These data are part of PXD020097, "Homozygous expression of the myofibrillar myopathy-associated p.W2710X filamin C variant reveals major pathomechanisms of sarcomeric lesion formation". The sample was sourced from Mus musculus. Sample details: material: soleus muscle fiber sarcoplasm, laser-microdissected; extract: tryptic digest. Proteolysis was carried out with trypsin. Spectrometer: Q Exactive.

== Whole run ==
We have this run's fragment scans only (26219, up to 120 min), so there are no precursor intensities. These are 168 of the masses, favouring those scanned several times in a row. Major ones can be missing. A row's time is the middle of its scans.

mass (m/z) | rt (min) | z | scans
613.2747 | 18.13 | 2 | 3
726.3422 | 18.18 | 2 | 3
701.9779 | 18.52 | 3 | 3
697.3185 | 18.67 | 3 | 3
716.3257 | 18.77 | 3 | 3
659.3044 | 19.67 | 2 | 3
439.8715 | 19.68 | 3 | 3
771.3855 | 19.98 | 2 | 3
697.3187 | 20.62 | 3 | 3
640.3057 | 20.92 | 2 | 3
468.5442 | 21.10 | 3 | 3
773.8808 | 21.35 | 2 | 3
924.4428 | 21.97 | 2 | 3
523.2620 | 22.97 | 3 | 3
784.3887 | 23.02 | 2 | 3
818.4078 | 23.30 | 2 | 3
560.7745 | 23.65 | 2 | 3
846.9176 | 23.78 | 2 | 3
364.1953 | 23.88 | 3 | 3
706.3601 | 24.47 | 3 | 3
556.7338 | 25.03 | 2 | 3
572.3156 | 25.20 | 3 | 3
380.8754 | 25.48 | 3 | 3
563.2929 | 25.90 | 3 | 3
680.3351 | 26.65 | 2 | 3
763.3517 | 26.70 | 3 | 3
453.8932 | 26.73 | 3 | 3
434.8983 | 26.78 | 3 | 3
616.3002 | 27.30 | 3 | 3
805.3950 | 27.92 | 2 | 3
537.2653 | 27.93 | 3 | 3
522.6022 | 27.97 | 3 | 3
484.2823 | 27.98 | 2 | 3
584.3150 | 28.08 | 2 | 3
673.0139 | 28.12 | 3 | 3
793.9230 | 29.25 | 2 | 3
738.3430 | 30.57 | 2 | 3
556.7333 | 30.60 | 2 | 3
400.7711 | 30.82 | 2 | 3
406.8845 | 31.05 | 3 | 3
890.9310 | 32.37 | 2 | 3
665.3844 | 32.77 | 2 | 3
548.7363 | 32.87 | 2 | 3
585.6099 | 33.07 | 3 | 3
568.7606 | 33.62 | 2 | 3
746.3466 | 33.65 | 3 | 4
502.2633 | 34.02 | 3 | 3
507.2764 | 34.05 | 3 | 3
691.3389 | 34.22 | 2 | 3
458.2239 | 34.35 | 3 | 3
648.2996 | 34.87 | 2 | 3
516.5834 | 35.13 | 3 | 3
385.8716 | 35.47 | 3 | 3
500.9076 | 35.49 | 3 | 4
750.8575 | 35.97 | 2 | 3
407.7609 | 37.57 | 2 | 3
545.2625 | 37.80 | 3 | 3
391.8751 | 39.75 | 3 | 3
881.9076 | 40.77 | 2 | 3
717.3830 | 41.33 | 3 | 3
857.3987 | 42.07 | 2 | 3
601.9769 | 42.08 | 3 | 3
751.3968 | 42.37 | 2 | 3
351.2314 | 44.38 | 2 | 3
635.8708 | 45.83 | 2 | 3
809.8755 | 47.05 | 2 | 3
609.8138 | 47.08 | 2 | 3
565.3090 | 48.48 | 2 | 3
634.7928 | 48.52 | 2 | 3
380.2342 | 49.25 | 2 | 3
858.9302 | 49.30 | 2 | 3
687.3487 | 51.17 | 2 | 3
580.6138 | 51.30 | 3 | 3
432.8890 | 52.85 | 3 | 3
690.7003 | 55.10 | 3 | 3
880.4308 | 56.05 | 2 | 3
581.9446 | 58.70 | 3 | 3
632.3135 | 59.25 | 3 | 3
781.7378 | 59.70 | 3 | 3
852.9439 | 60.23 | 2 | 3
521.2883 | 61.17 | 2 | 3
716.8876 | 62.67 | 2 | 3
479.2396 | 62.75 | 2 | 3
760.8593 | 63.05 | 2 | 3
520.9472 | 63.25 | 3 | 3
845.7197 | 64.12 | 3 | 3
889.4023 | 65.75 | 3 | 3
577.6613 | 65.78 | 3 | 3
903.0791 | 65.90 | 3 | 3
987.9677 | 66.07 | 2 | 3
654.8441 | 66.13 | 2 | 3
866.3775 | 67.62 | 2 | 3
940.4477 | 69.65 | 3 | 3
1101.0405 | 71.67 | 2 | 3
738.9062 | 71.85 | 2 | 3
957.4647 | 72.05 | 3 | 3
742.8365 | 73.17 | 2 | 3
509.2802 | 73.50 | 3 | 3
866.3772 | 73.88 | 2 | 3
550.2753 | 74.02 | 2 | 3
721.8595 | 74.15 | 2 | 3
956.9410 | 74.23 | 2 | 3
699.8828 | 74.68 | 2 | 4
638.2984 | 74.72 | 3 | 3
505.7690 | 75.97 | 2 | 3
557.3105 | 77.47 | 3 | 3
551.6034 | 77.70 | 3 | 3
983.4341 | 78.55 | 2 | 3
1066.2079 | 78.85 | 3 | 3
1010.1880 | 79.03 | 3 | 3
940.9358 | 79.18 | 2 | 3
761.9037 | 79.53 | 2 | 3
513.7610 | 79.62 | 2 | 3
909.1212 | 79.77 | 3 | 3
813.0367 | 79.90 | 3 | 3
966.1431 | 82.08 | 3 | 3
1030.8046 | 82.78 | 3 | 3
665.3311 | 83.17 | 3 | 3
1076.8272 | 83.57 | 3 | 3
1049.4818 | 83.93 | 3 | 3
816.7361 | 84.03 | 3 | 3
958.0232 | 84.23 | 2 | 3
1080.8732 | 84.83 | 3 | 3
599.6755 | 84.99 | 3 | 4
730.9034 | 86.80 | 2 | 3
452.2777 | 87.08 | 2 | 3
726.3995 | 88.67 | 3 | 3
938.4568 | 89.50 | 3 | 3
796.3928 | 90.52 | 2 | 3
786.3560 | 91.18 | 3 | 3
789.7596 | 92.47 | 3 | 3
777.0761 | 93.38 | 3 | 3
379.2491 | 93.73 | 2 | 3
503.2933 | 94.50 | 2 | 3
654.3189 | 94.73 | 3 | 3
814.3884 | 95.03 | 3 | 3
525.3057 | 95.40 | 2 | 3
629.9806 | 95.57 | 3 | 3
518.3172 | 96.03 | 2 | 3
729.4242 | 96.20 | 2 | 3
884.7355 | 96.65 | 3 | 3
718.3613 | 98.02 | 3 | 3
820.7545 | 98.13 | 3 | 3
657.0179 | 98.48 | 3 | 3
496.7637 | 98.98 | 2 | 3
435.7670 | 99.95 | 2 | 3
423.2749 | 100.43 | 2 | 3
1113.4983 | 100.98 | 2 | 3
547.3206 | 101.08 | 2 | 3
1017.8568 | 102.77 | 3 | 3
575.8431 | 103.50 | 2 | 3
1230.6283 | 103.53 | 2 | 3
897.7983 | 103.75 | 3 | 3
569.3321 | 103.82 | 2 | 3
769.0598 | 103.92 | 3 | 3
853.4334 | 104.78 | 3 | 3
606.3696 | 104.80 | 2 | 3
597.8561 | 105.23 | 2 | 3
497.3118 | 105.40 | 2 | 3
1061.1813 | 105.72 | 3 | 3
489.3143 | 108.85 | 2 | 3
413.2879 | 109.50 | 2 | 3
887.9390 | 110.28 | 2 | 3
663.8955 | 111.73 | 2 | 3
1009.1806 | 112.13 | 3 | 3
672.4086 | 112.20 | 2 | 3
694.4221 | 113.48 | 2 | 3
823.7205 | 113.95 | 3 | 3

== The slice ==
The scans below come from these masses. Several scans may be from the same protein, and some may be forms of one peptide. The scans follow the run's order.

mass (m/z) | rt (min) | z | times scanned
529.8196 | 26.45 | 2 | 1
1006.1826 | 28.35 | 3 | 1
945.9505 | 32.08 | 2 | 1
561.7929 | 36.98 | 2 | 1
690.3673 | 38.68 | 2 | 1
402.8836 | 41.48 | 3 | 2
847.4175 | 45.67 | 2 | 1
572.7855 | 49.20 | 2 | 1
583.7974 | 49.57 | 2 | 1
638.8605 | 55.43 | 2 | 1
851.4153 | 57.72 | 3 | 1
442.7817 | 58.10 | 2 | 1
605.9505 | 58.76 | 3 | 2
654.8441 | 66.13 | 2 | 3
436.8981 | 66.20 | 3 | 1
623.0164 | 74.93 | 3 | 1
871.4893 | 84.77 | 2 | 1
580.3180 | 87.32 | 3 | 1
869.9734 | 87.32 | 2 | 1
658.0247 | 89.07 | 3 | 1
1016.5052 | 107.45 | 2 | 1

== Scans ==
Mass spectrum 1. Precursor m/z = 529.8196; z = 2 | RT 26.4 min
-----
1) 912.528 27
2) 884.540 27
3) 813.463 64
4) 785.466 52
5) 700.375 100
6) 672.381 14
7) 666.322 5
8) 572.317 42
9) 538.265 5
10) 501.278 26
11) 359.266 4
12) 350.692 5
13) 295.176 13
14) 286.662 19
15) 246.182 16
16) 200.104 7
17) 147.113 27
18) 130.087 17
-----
Peak identities:
  147.113 y1
  246.182 y2
  359.266 y3
  501.278 b4
  572.317 b5
  286.662 b5 2+
  700.375 b6
  350.692 b6 2+
  813.463 b7
  912.528 b8
  130.087 y1-NH3
  672.381 a6
  785.466 a7
  884.540 a8
  200.104 int. AQ
Peptide: [Carbamidomethyl]-RSTVAQLVK 0.60

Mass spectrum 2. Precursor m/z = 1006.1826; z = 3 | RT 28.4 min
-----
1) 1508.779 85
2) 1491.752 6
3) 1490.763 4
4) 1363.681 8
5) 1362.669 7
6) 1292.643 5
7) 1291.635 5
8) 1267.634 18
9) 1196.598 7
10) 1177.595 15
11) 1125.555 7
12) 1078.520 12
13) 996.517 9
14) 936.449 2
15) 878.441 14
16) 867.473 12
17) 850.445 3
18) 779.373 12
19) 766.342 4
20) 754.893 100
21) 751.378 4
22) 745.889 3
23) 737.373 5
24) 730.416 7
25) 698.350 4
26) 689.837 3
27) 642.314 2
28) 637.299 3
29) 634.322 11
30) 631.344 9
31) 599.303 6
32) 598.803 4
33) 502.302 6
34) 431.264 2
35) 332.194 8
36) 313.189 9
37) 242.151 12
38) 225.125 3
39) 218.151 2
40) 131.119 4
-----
Peak identities:
  218.151 y2
  754.893 y14 2+
  1267.634 b12
  1508.779 b14
  1362.669 y13-H2O
  745.889 y14-H2O 2+
  637.299 b6-H2O
  1490.763 b14-H2O
  1491.752 b14-NH3
  242.151 int. QL
  1363.681 y13-H2O iso1
Peptide: DVNPQTSIEPSVQLKC[Carbamidomethyl]PGDILQGGQHAK 0.35

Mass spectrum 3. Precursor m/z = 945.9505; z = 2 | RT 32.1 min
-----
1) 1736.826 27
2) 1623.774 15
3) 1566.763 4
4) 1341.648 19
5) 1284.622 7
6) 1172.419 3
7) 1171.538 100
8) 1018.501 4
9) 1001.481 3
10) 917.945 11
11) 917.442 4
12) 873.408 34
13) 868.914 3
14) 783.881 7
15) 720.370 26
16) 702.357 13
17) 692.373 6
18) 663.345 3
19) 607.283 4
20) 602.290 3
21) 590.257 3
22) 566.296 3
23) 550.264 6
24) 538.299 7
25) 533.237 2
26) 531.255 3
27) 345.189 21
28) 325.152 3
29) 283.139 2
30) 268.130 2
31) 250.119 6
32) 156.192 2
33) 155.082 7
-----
Peak identities: no ion series assigned
Peptide: no confident match

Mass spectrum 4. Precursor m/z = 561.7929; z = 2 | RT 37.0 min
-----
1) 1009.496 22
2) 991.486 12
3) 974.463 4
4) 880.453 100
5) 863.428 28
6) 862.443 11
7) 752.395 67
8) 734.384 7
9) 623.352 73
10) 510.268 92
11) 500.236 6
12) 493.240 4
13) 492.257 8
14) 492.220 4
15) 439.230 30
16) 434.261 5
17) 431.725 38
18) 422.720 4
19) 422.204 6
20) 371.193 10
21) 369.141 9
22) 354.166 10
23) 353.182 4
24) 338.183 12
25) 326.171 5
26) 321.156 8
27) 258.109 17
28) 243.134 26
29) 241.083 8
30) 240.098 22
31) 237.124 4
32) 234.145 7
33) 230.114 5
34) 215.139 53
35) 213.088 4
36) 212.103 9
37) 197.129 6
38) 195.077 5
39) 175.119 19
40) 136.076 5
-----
Peak identities:
  175.119 y1
  338.183 y2
  439.230 y3
  510.268 y4
  623.352 y5
  752.395 y6
  880.453 y7
  1009.496 y8
  243.134 b2
  371.193 b3
  500.236 b4
  321.156 y2-NH3
  422.204 y3-NH3
  492.257 y4-H2O
  493.240 y4-NH3
  734.384 y6-H2O
  862.443 y7-H2O
  863.428 y7-NH3
  431.725 y7-H2O 2+
  991.486 y8-H2O
  353.182 b3-H2O
  354.166 b3-NH3
  215.139 a2
  230.114 int. EQ-CO
  240.098 int. EQ-H2O
  258.109 int. EQ
  136.076 imm Y
Peptide: LEQEIATYR 0.99

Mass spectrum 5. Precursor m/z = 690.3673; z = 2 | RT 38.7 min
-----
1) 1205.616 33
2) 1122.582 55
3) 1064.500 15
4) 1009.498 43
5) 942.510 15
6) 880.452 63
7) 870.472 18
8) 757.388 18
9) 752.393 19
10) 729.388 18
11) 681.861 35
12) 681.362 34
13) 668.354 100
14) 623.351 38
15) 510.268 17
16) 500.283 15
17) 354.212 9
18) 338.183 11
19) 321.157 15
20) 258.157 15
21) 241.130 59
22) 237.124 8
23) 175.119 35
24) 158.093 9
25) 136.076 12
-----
Relative to scan 4, this peptide measures about 257.15 Da heavier. Recurring here: scan 4's y1, y2, y4, y5, y6, y7 and y8. Shifted by that mass: that scan's b2 to 500.283 (b4 here), b4 to 757.388 (b6 here).
Peak identities:
  175.119 y1
  338.183 y2
  510.268 y4
  623.351 y5
  752.393 y6
  880.452 y7
  1009.498 y8
  1122.582 y9
  258.157 b2
  500.283 b4
  757.388 b6
  870.472 b7
  1205.616 b10
  158.093 y1-NH3
  321.157 y2-NH3
  241.130 b2-NH3
  354.212 b3-NH3
  729.388 a6
  681.362 p-H2O 2+
  681.861 p-NH3 2+
  136.076 imm Y
Peptide: TRLEQEIATYR 0.99

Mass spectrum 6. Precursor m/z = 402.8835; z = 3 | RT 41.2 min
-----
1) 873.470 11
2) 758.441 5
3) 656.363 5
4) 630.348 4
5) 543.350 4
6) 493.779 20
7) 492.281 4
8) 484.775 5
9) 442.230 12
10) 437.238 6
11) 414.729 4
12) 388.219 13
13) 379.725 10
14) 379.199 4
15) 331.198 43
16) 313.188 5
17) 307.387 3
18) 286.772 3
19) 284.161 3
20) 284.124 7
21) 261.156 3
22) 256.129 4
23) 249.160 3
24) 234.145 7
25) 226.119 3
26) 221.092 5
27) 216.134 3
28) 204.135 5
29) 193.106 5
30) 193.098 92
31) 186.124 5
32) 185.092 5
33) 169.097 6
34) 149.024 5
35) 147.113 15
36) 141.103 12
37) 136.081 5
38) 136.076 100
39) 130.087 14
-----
Peak identities:
  147.113 y1
  234.145 y2
  331.198 y3
  630.348 y5
  758.441 y6
  379.725 y6 2+
  873.470 y7
  437.238 y7 2+
  493.779 y8 2+
  221.092 b2
  130.087 y1-NH3
  216.134 y2-H2O
  313.188 y3-H2O
  484.775 y8-H2O 2+
  193.098 a2
  185.092 int. PS
  256.129 int. E[Carbamidomethyl]P-CO
  284.124 int. E[Carbamidomethyl]P
  136.076 imm Y
Peptide: GYLDKLE[Carbamidomethyl]PSK 0.30; or GYLDK[Carbamidomethyl]LEPSK 0.25
Same sequence; the site is what is uncertain.

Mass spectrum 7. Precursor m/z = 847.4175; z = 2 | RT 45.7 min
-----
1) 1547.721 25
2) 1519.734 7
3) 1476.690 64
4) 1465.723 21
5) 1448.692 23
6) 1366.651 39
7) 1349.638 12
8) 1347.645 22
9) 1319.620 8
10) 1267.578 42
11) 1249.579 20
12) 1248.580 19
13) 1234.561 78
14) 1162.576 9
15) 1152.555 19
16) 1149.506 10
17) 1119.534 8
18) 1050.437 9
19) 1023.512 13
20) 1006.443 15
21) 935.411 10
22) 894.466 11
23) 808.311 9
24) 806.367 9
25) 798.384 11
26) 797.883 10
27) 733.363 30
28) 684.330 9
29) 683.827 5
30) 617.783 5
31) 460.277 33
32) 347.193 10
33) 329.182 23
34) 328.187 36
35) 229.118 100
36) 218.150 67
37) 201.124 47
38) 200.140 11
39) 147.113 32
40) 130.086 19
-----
Peak identities:
  147.113 y1
  218.150 y2
  347.193 y3
  460.277 y4
  894.466 y7
  1023.512 y8
  1152.555 y9
  1267.578 y10
  1366.651 y11
  683.827 y11 2+
  1465.723 y12
  733.363 y12 2+
  797.883 y13 2+
  229.118 b2
  328.187 b3
  1119.534 b9
  1234.561 b10
  617.783 b10 2+
  1347.645 b11
  1476.690 b12
  1547.721 b13
  130.086 y1-NH3
  200.140 y2-H2O
  329.182 y3-H2O
  1249.579 y10-H2O
  1448.692 y12-NH3
  201.124 a2
  1519.734 a13
  798.384 y13 2+ iso1
Peptide: VEVVDEERYDIEAK 0.99

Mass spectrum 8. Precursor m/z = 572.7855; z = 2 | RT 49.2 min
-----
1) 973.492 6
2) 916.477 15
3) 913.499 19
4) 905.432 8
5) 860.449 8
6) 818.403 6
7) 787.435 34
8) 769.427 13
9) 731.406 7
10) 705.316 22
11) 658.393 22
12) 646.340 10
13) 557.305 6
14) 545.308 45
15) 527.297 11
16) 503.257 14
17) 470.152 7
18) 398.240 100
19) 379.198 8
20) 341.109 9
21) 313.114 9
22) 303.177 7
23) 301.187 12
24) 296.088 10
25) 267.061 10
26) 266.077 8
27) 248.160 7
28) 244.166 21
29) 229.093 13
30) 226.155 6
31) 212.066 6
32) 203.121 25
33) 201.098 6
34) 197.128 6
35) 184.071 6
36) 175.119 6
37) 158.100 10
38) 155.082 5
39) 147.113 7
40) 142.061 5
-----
Peak identities:
  147.113 y1
  244.166 y2
  301.187 y3
  398.240 y4
  545.308 y5
  658.393 y6
  787.435 y7
  916.477 y8
  973.492 y9
  229.093 b2
  226.155 y2-H2O
  769.427 y7-H2O
  212.066 b2-NH3
  341.109 b3-NH3
  470.152 b4-NH3
  201.098 a2
  155.082 int. PG
Peptide: [Carbamidomethyl]-NGEEIFPGPK 0.75

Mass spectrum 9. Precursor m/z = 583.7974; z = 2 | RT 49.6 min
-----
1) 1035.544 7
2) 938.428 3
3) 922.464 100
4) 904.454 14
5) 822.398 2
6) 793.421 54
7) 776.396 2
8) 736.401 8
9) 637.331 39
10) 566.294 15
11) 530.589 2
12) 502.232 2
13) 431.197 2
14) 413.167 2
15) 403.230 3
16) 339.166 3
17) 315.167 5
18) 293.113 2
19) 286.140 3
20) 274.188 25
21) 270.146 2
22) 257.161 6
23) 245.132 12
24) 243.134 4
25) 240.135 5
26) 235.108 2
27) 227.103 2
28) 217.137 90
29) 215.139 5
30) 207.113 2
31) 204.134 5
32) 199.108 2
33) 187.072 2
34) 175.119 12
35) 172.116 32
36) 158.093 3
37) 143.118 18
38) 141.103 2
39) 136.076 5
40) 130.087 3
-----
Peak identities:
  175.119 y1
  274.188 y2
  403.230 y3
  566.294 y4
  637.331 y5
  736.401 y6
  793.421 y7
  922.464 y8
  1035.544 y9
  245.132 b2
  431.197 b4
  158.093 y1-NH3
  257.161 y2-NH3
  776.396 y7-NH3
  904.454 y8-H2O
  217.137 a2
  187.072 int. EG
  207.113 int. AY-CO
  215.139 int. IE-CO
  235.108 int. AY
  243.134 int. IE
  286.140 int. EGV
  293.113 int. YE
  136.076 imm Y
Peptide: MIEGVAYEVR 0.99

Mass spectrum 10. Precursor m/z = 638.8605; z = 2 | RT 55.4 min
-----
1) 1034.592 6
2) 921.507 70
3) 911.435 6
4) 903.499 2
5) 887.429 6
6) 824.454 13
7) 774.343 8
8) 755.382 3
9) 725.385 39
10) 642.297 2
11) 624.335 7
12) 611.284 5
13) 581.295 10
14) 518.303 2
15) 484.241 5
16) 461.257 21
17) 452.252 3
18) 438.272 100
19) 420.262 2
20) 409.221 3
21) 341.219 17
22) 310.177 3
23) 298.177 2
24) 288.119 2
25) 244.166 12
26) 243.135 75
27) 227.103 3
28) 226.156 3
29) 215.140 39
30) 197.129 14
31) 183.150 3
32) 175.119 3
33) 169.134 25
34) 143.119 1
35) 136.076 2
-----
Peak identities:
  244.166 y2
  341.219 y3
  438.272 y4
  624.335 y6
  725.385 y7
  824.454 y8
  921.507 y9
  461.257 y9 2+
  1034.592 y10
  243.135 b2
  226.156 y2-H2O
  420.262 y4-H2O
  903.499 y9-H2O
  452.252 y9-H2O 2+
  215.140 a2
  169.134 int. PV-CO
  197.129 int. PV
  227.103 int. EP
  288.119 int. TGE
  298.177 int. PVT
  484.241 int. PVTGE
  581.295 int. PVTGEP
Peptide: LEIPVTGEPPPK 0.99

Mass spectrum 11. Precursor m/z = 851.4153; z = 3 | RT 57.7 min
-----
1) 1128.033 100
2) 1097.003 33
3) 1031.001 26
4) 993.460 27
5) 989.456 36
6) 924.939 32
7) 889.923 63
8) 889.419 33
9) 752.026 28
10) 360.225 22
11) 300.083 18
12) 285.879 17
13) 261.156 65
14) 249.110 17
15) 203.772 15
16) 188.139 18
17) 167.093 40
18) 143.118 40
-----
Peak identities:
  261.156 y2
  360.225 y3
  993.460 b8
  889.419 b15 2+
  924.939 b16 2+
  989.456 b17 2+
  1097.003 b19 2+
  889.923 b15 2+ iso1
Peptide: [Formyl]-KAQHELEEAEERADIAESQVNK 0.20; or K[Formyl]AQHELEEAEERADIAESQVNK 0.10
Same sequence; the site is what is uncertain.

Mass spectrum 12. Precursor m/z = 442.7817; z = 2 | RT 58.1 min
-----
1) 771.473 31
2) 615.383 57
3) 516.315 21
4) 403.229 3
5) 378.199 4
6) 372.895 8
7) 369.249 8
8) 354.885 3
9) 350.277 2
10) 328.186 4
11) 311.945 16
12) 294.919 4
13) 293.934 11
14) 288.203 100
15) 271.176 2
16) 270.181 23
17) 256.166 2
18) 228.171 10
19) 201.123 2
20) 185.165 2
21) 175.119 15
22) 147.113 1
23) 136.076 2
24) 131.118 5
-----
Peak identities:
  175.119 y1
  288.203 y2
  403.229 y3
  516.315 y4
  615.383 y5
  771.473 y6
  270.181 b2
  369.249 b3
  271.176 y2-NH3
  228.171 int. K[Formyl]V-CO
  256.166 int. K[Formyl]V
  328.186 int. VLD
Peptide: LK[Formyl]VLDLR 0.90

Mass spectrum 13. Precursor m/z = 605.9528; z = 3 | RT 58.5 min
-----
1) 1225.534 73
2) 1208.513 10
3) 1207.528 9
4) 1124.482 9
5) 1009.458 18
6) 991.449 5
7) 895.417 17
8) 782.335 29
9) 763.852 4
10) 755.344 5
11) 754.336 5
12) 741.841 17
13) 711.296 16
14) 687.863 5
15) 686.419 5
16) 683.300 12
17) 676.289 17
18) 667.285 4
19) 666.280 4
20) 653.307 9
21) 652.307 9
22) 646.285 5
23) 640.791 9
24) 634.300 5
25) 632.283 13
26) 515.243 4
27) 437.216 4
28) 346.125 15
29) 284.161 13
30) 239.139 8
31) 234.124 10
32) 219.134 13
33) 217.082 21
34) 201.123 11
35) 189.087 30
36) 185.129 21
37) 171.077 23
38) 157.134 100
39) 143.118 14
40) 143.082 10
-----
Peak identities: no ion series assigned
Peptide: none found

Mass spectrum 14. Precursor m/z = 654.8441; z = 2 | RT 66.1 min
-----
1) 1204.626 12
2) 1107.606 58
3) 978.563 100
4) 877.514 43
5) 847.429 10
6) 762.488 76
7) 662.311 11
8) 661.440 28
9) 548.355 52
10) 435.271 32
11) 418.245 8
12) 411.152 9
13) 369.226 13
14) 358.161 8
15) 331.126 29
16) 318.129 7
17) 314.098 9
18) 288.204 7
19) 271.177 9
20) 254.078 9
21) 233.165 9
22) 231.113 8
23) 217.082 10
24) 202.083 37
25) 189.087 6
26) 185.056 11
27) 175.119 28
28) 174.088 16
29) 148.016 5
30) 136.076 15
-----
Peak identities:
  175.119 y1
  288.204 y2
  435.271 y3
  548.355 y4
  661.440 y5
  762.488 y6
  877.514 y7
  978.563 y8
  1107.606 y9
  202.083 b2
  331.126 b3
  271.177 y2-NH3
  418.245 y3-NH3
  185.056 b2-NH3
  314.098 b3-NH3
  174.088 a2
  189.087 int. SE-CO
  217.082 int. SE
  318.129 int. SET
Peptide: NSETDTIIFIR 0.99

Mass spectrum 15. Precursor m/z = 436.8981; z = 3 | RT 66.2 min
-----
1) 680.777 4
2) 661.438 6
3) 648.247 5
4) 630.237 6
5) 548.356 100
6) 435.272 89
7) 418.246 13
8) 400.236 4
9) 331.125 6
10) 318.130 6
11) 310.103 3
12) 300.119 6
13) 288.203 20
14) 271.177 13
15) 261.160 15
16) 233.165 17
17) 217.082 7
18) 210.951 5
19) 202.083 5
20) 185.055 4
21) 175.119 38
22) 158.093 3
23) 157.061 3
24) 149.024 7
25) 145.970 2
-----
Same neutral mass as scan 14, in a different charge state and at about the same time. Recurring here: scan 14's b2, b3, y1, y2, y3, y4 and y5.
Peak identities:
  175.119 y1
  288.203 y2
  435.272 y3
  548.356 y4
  661.438 y5
  202.083 b2
  331.125 b3
  648.247 b6
  158.093 y1-NH3
  271.177 y2-NH3
  418.246 y3-NH3
  185.055 b2-NH3
  630.237 b6-H2O
  217.082 int. SE
  233.165 int. IF-CO
  261.160 int. IF
  300.119 int. SET-H2O
  318.130 int. SET
Peptide: NSETDTIIFIR 0.99

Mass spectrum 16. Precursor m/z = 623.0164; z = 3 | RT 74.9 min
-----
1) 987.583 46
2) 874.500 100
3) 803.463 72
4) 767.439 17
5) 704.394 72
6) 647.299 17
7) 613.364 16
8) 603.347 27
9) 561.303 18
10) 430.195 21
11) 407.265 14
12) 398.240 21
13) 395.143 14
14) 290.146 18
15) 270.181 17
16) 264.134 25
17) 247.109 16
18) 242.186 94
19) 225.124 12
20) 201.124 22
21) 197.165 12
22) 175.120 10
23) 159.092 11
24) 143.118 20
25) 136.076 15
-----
Peak identities:
  803.463 y8
  874.500 y9
  987.583 y10
  270.181 b2
  398.240 b3
  561.303 b4
  613.364 y6-H2O
  242.186 a2
  136.076 imm Y
Peptide: [Carbamidomethyl]-VIQYFATIAATGDLAKK 0.40

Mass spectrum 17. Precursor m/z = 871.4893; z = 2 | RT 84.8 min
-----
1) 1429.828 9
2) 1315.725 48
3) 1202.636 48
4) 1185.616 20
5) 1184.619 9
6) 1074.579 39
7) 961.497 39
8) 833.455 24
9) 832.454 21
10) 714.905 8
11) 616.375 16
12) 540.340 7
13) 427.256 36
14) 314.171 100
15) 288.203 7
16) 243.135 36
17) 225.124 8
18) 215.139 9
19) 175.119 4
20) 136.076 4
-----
Peak identities:
  175.119 y1
  288.203 y2
  616.375 y5
  832.454 y7
  961.497 y8
  1074.579 y9
  1202.636 y10
  1315.725 y11
  714.905 y12 2+
  243.135 b2
  314.171 b3
  427.256 b4
  540.340 b5
  1184.619 y10-H2O
  1185.616 y10-NH3
  225.124 b2-H2O
  215.139 a2
Peptide: [Formyl]-TLAILQIESEKAELR 0.85

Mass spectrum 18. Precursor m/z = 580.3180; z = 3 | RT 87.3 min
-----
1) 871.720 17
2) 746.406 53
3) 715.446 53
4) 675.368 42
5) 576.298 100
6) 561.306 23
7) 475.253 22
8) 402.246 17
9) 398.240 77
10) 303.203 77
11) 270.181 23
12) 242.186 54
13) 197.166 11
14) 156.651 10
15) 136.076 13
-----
Peak identities:
  675.368 y7
  746.406 y8
  270.181 b2
  398.240 b3
  561.306 b4
  242.186 a2
  136.076 imm Y
Peptide: [Carbamidomethyl]-VIQYFATIAATGDLAK 0.40

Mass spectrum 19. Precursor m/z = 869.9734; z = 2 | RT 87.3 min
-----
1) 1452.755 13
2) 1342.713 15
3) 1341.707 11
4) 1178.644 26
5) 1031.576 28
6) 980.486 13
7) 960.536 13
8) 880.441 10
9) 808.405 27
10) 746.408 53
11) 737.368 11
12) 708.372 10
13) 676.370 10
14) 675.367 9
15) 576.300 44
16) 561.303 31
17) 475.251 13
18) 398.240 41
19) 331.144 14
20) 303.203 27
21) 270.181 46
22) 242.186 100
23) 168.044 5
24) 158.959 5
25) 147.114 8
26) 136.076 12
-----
Peak identities:
  147.114 y1
  675.367 y7
  746.408 y8
  960.536 y10
  1031.576 y11
  1178.644 y12
  1341.707 y13
  270.181 b2
  398.240 b3
  561.303 b4
  708.372 b5
  242.186 a2
  136.076 imm Y
  1342.713 y13 iso1
Peptide: [Carbamidomethyl]-VIQYFATIAATGDLAK 0.70

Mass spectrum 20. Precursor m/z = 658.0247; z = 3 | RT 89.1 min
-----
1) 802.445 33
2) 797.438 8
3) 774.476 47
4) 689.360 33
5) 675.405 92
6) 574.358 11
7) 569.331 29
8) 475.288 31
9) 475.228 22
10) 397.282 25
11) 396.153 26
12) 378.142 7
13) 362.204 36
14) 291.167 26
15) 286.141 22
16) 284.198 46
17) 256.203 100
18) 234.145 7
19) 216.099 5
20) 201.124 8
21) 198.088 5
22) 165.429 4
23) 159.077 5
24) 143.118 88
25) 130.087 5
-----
Peak identities:
  234.145 y2
  291.167 y3
  362.204 y4
  475.288 y5
  574.358 y6
  675.405 y7
  774.476 y8
  284.198 b2
  397.282 b3
  569.331 b5
  797.438 b7
  130.087 y1-NH3
  143.118 a1
  256.203 a2
  198.088 int. NT-H2O
  201.124 int. TV
  216.099 int. NT
  286.141 int. LDG
Peptide: [Carbamidomethyl]-IILDGLDADNTVTVIAGSK 0.70

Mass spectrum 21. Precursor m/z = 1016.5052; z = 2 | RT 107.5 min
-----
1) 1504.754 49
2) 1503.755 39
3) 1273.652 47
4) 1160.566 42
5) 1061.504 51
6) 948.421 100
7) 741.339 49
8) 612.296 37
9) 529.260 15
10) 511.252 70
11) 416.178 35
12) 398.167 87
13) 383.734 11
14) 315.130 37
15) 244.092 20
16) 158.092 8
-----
Peak identities:
  948.421 y7
  1061.504 y8
  1160.566 y9
  1273.652 y10
  1503.755 y12
  244.092 b2
  315.130 b3
  416.178 b4
  529.260 b5
  158.092 y1-NH3
  398.167 b4-H2O
  511.252 b5-H2O
  612.296 b6-H2O
  741.339 b7-H2O
  1504.754 y12 iso1
Peptide: [Formyl]-TNATITELVIGNEYYFR 0.85

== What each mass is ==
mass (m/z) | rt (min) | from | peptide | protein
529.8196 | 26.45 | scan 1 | [Carbamidomethyl]-RSTVAQLVK (uncertain) | Atp5f1a, if the peptide is right
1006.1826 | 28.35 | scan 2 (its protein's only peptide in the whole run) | DVNPQTSIEPSVQLKC[Carbamidomethyl]PGDILQGGQHAK (only a guess) | Schlafen family member 4 isoform 1 (A0A1G5SJS3), if the peptide is right (rests on one peptide)
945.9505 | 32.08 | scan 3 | not assigned | -
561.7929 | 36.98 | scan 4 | LEQEIATYR | KRT14 of Homo sapiens (or a close relative), a contaminant
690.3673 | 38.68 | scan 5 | TRLEQEIATYR | KRT14 of Homo sapiens (or a close relative), a contaminant
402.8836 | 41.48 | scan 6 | GYLDKLE[Carbamidomethyl]PSK (only a guess) | Atp5f1a, if the peptide is right
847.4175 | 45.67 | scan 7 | VEVVDEERYDIEAK | Tnni1
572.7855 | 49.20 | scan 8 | [Carbamidomethyl]-NGEEIFPGPK (uncertain) | Mybpc1, if the peptide is right
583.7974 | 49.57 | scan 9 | MIEGVAYEVR | Mybpc1
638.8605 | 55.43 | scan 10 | LEIPVTGEPPPK | Mybpc1
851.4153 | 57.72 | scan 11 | [Formyl]-KAQHELEEAEERADIAESQVNK (only a guess) | Myh3, if the peptide is right
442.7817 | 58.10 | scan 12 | LK[Formyl]VLDLR | Tnni1 (or a close relative)
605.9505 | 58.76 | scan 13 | not assigned | -
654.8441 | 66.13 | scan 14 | NSETDTIIFIR | Mybpc1
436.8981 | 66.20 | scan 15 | NSETDTIIFIR | Mybpc1
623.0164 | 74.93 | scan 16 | [Carbamidomethyl]-VIQYFATIAATGDLAKK (only a guess) | Myh3, if the peptide is right
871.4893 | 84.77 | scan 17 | [Formyl]-TLAILQIESEKAELR | Ndufb5
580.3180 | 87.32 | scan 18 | [Carbamidomethyl]-VIQYFATIAATGDLAK (only a guess) | Myh3, if the peptide is right
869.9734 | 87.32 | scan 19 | [Carbamidomethyl]-VIQYFATIAATGDLAK (uncertain) | Myh3, if the peptide is right
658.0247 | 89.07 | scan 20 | [Carbamidomethyl]-IILDGLDADNTVTVIAGSK (uncertain) | Mybpc1, if the peptide is right
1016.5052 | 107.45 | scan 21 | [Formyl]-TNATITELVIGNEYYFR | Mybpc1

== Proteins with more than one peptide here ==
- Scans 4 and 5: 2 peptides of Keratin, type I cytoskeletal 14 (KRT14, P02533, Homo sapiens), a common contaminant. These scans cover residues 406-416 of its 472 residues. Each could also come from a close relative.
- Scans 7 and 12: 2 peptides of Troponin I, slow skeletal muscle (Tnni1, Q9WUZ5). These scans cover residues 73-86 and 99-105 of its 187 residues. 1 of the peptides could also come from a close relative.
- Scans 9, 10, 14, 15 and 21: 4 peptides of Myosin-binding protein C, slow-type (Mybpc1, Q6P6L5). These scans cover residues 546-557, 685-694, 872-882 and 971-987 of its 1124 residues. Scans 8 and 20 may belong here too.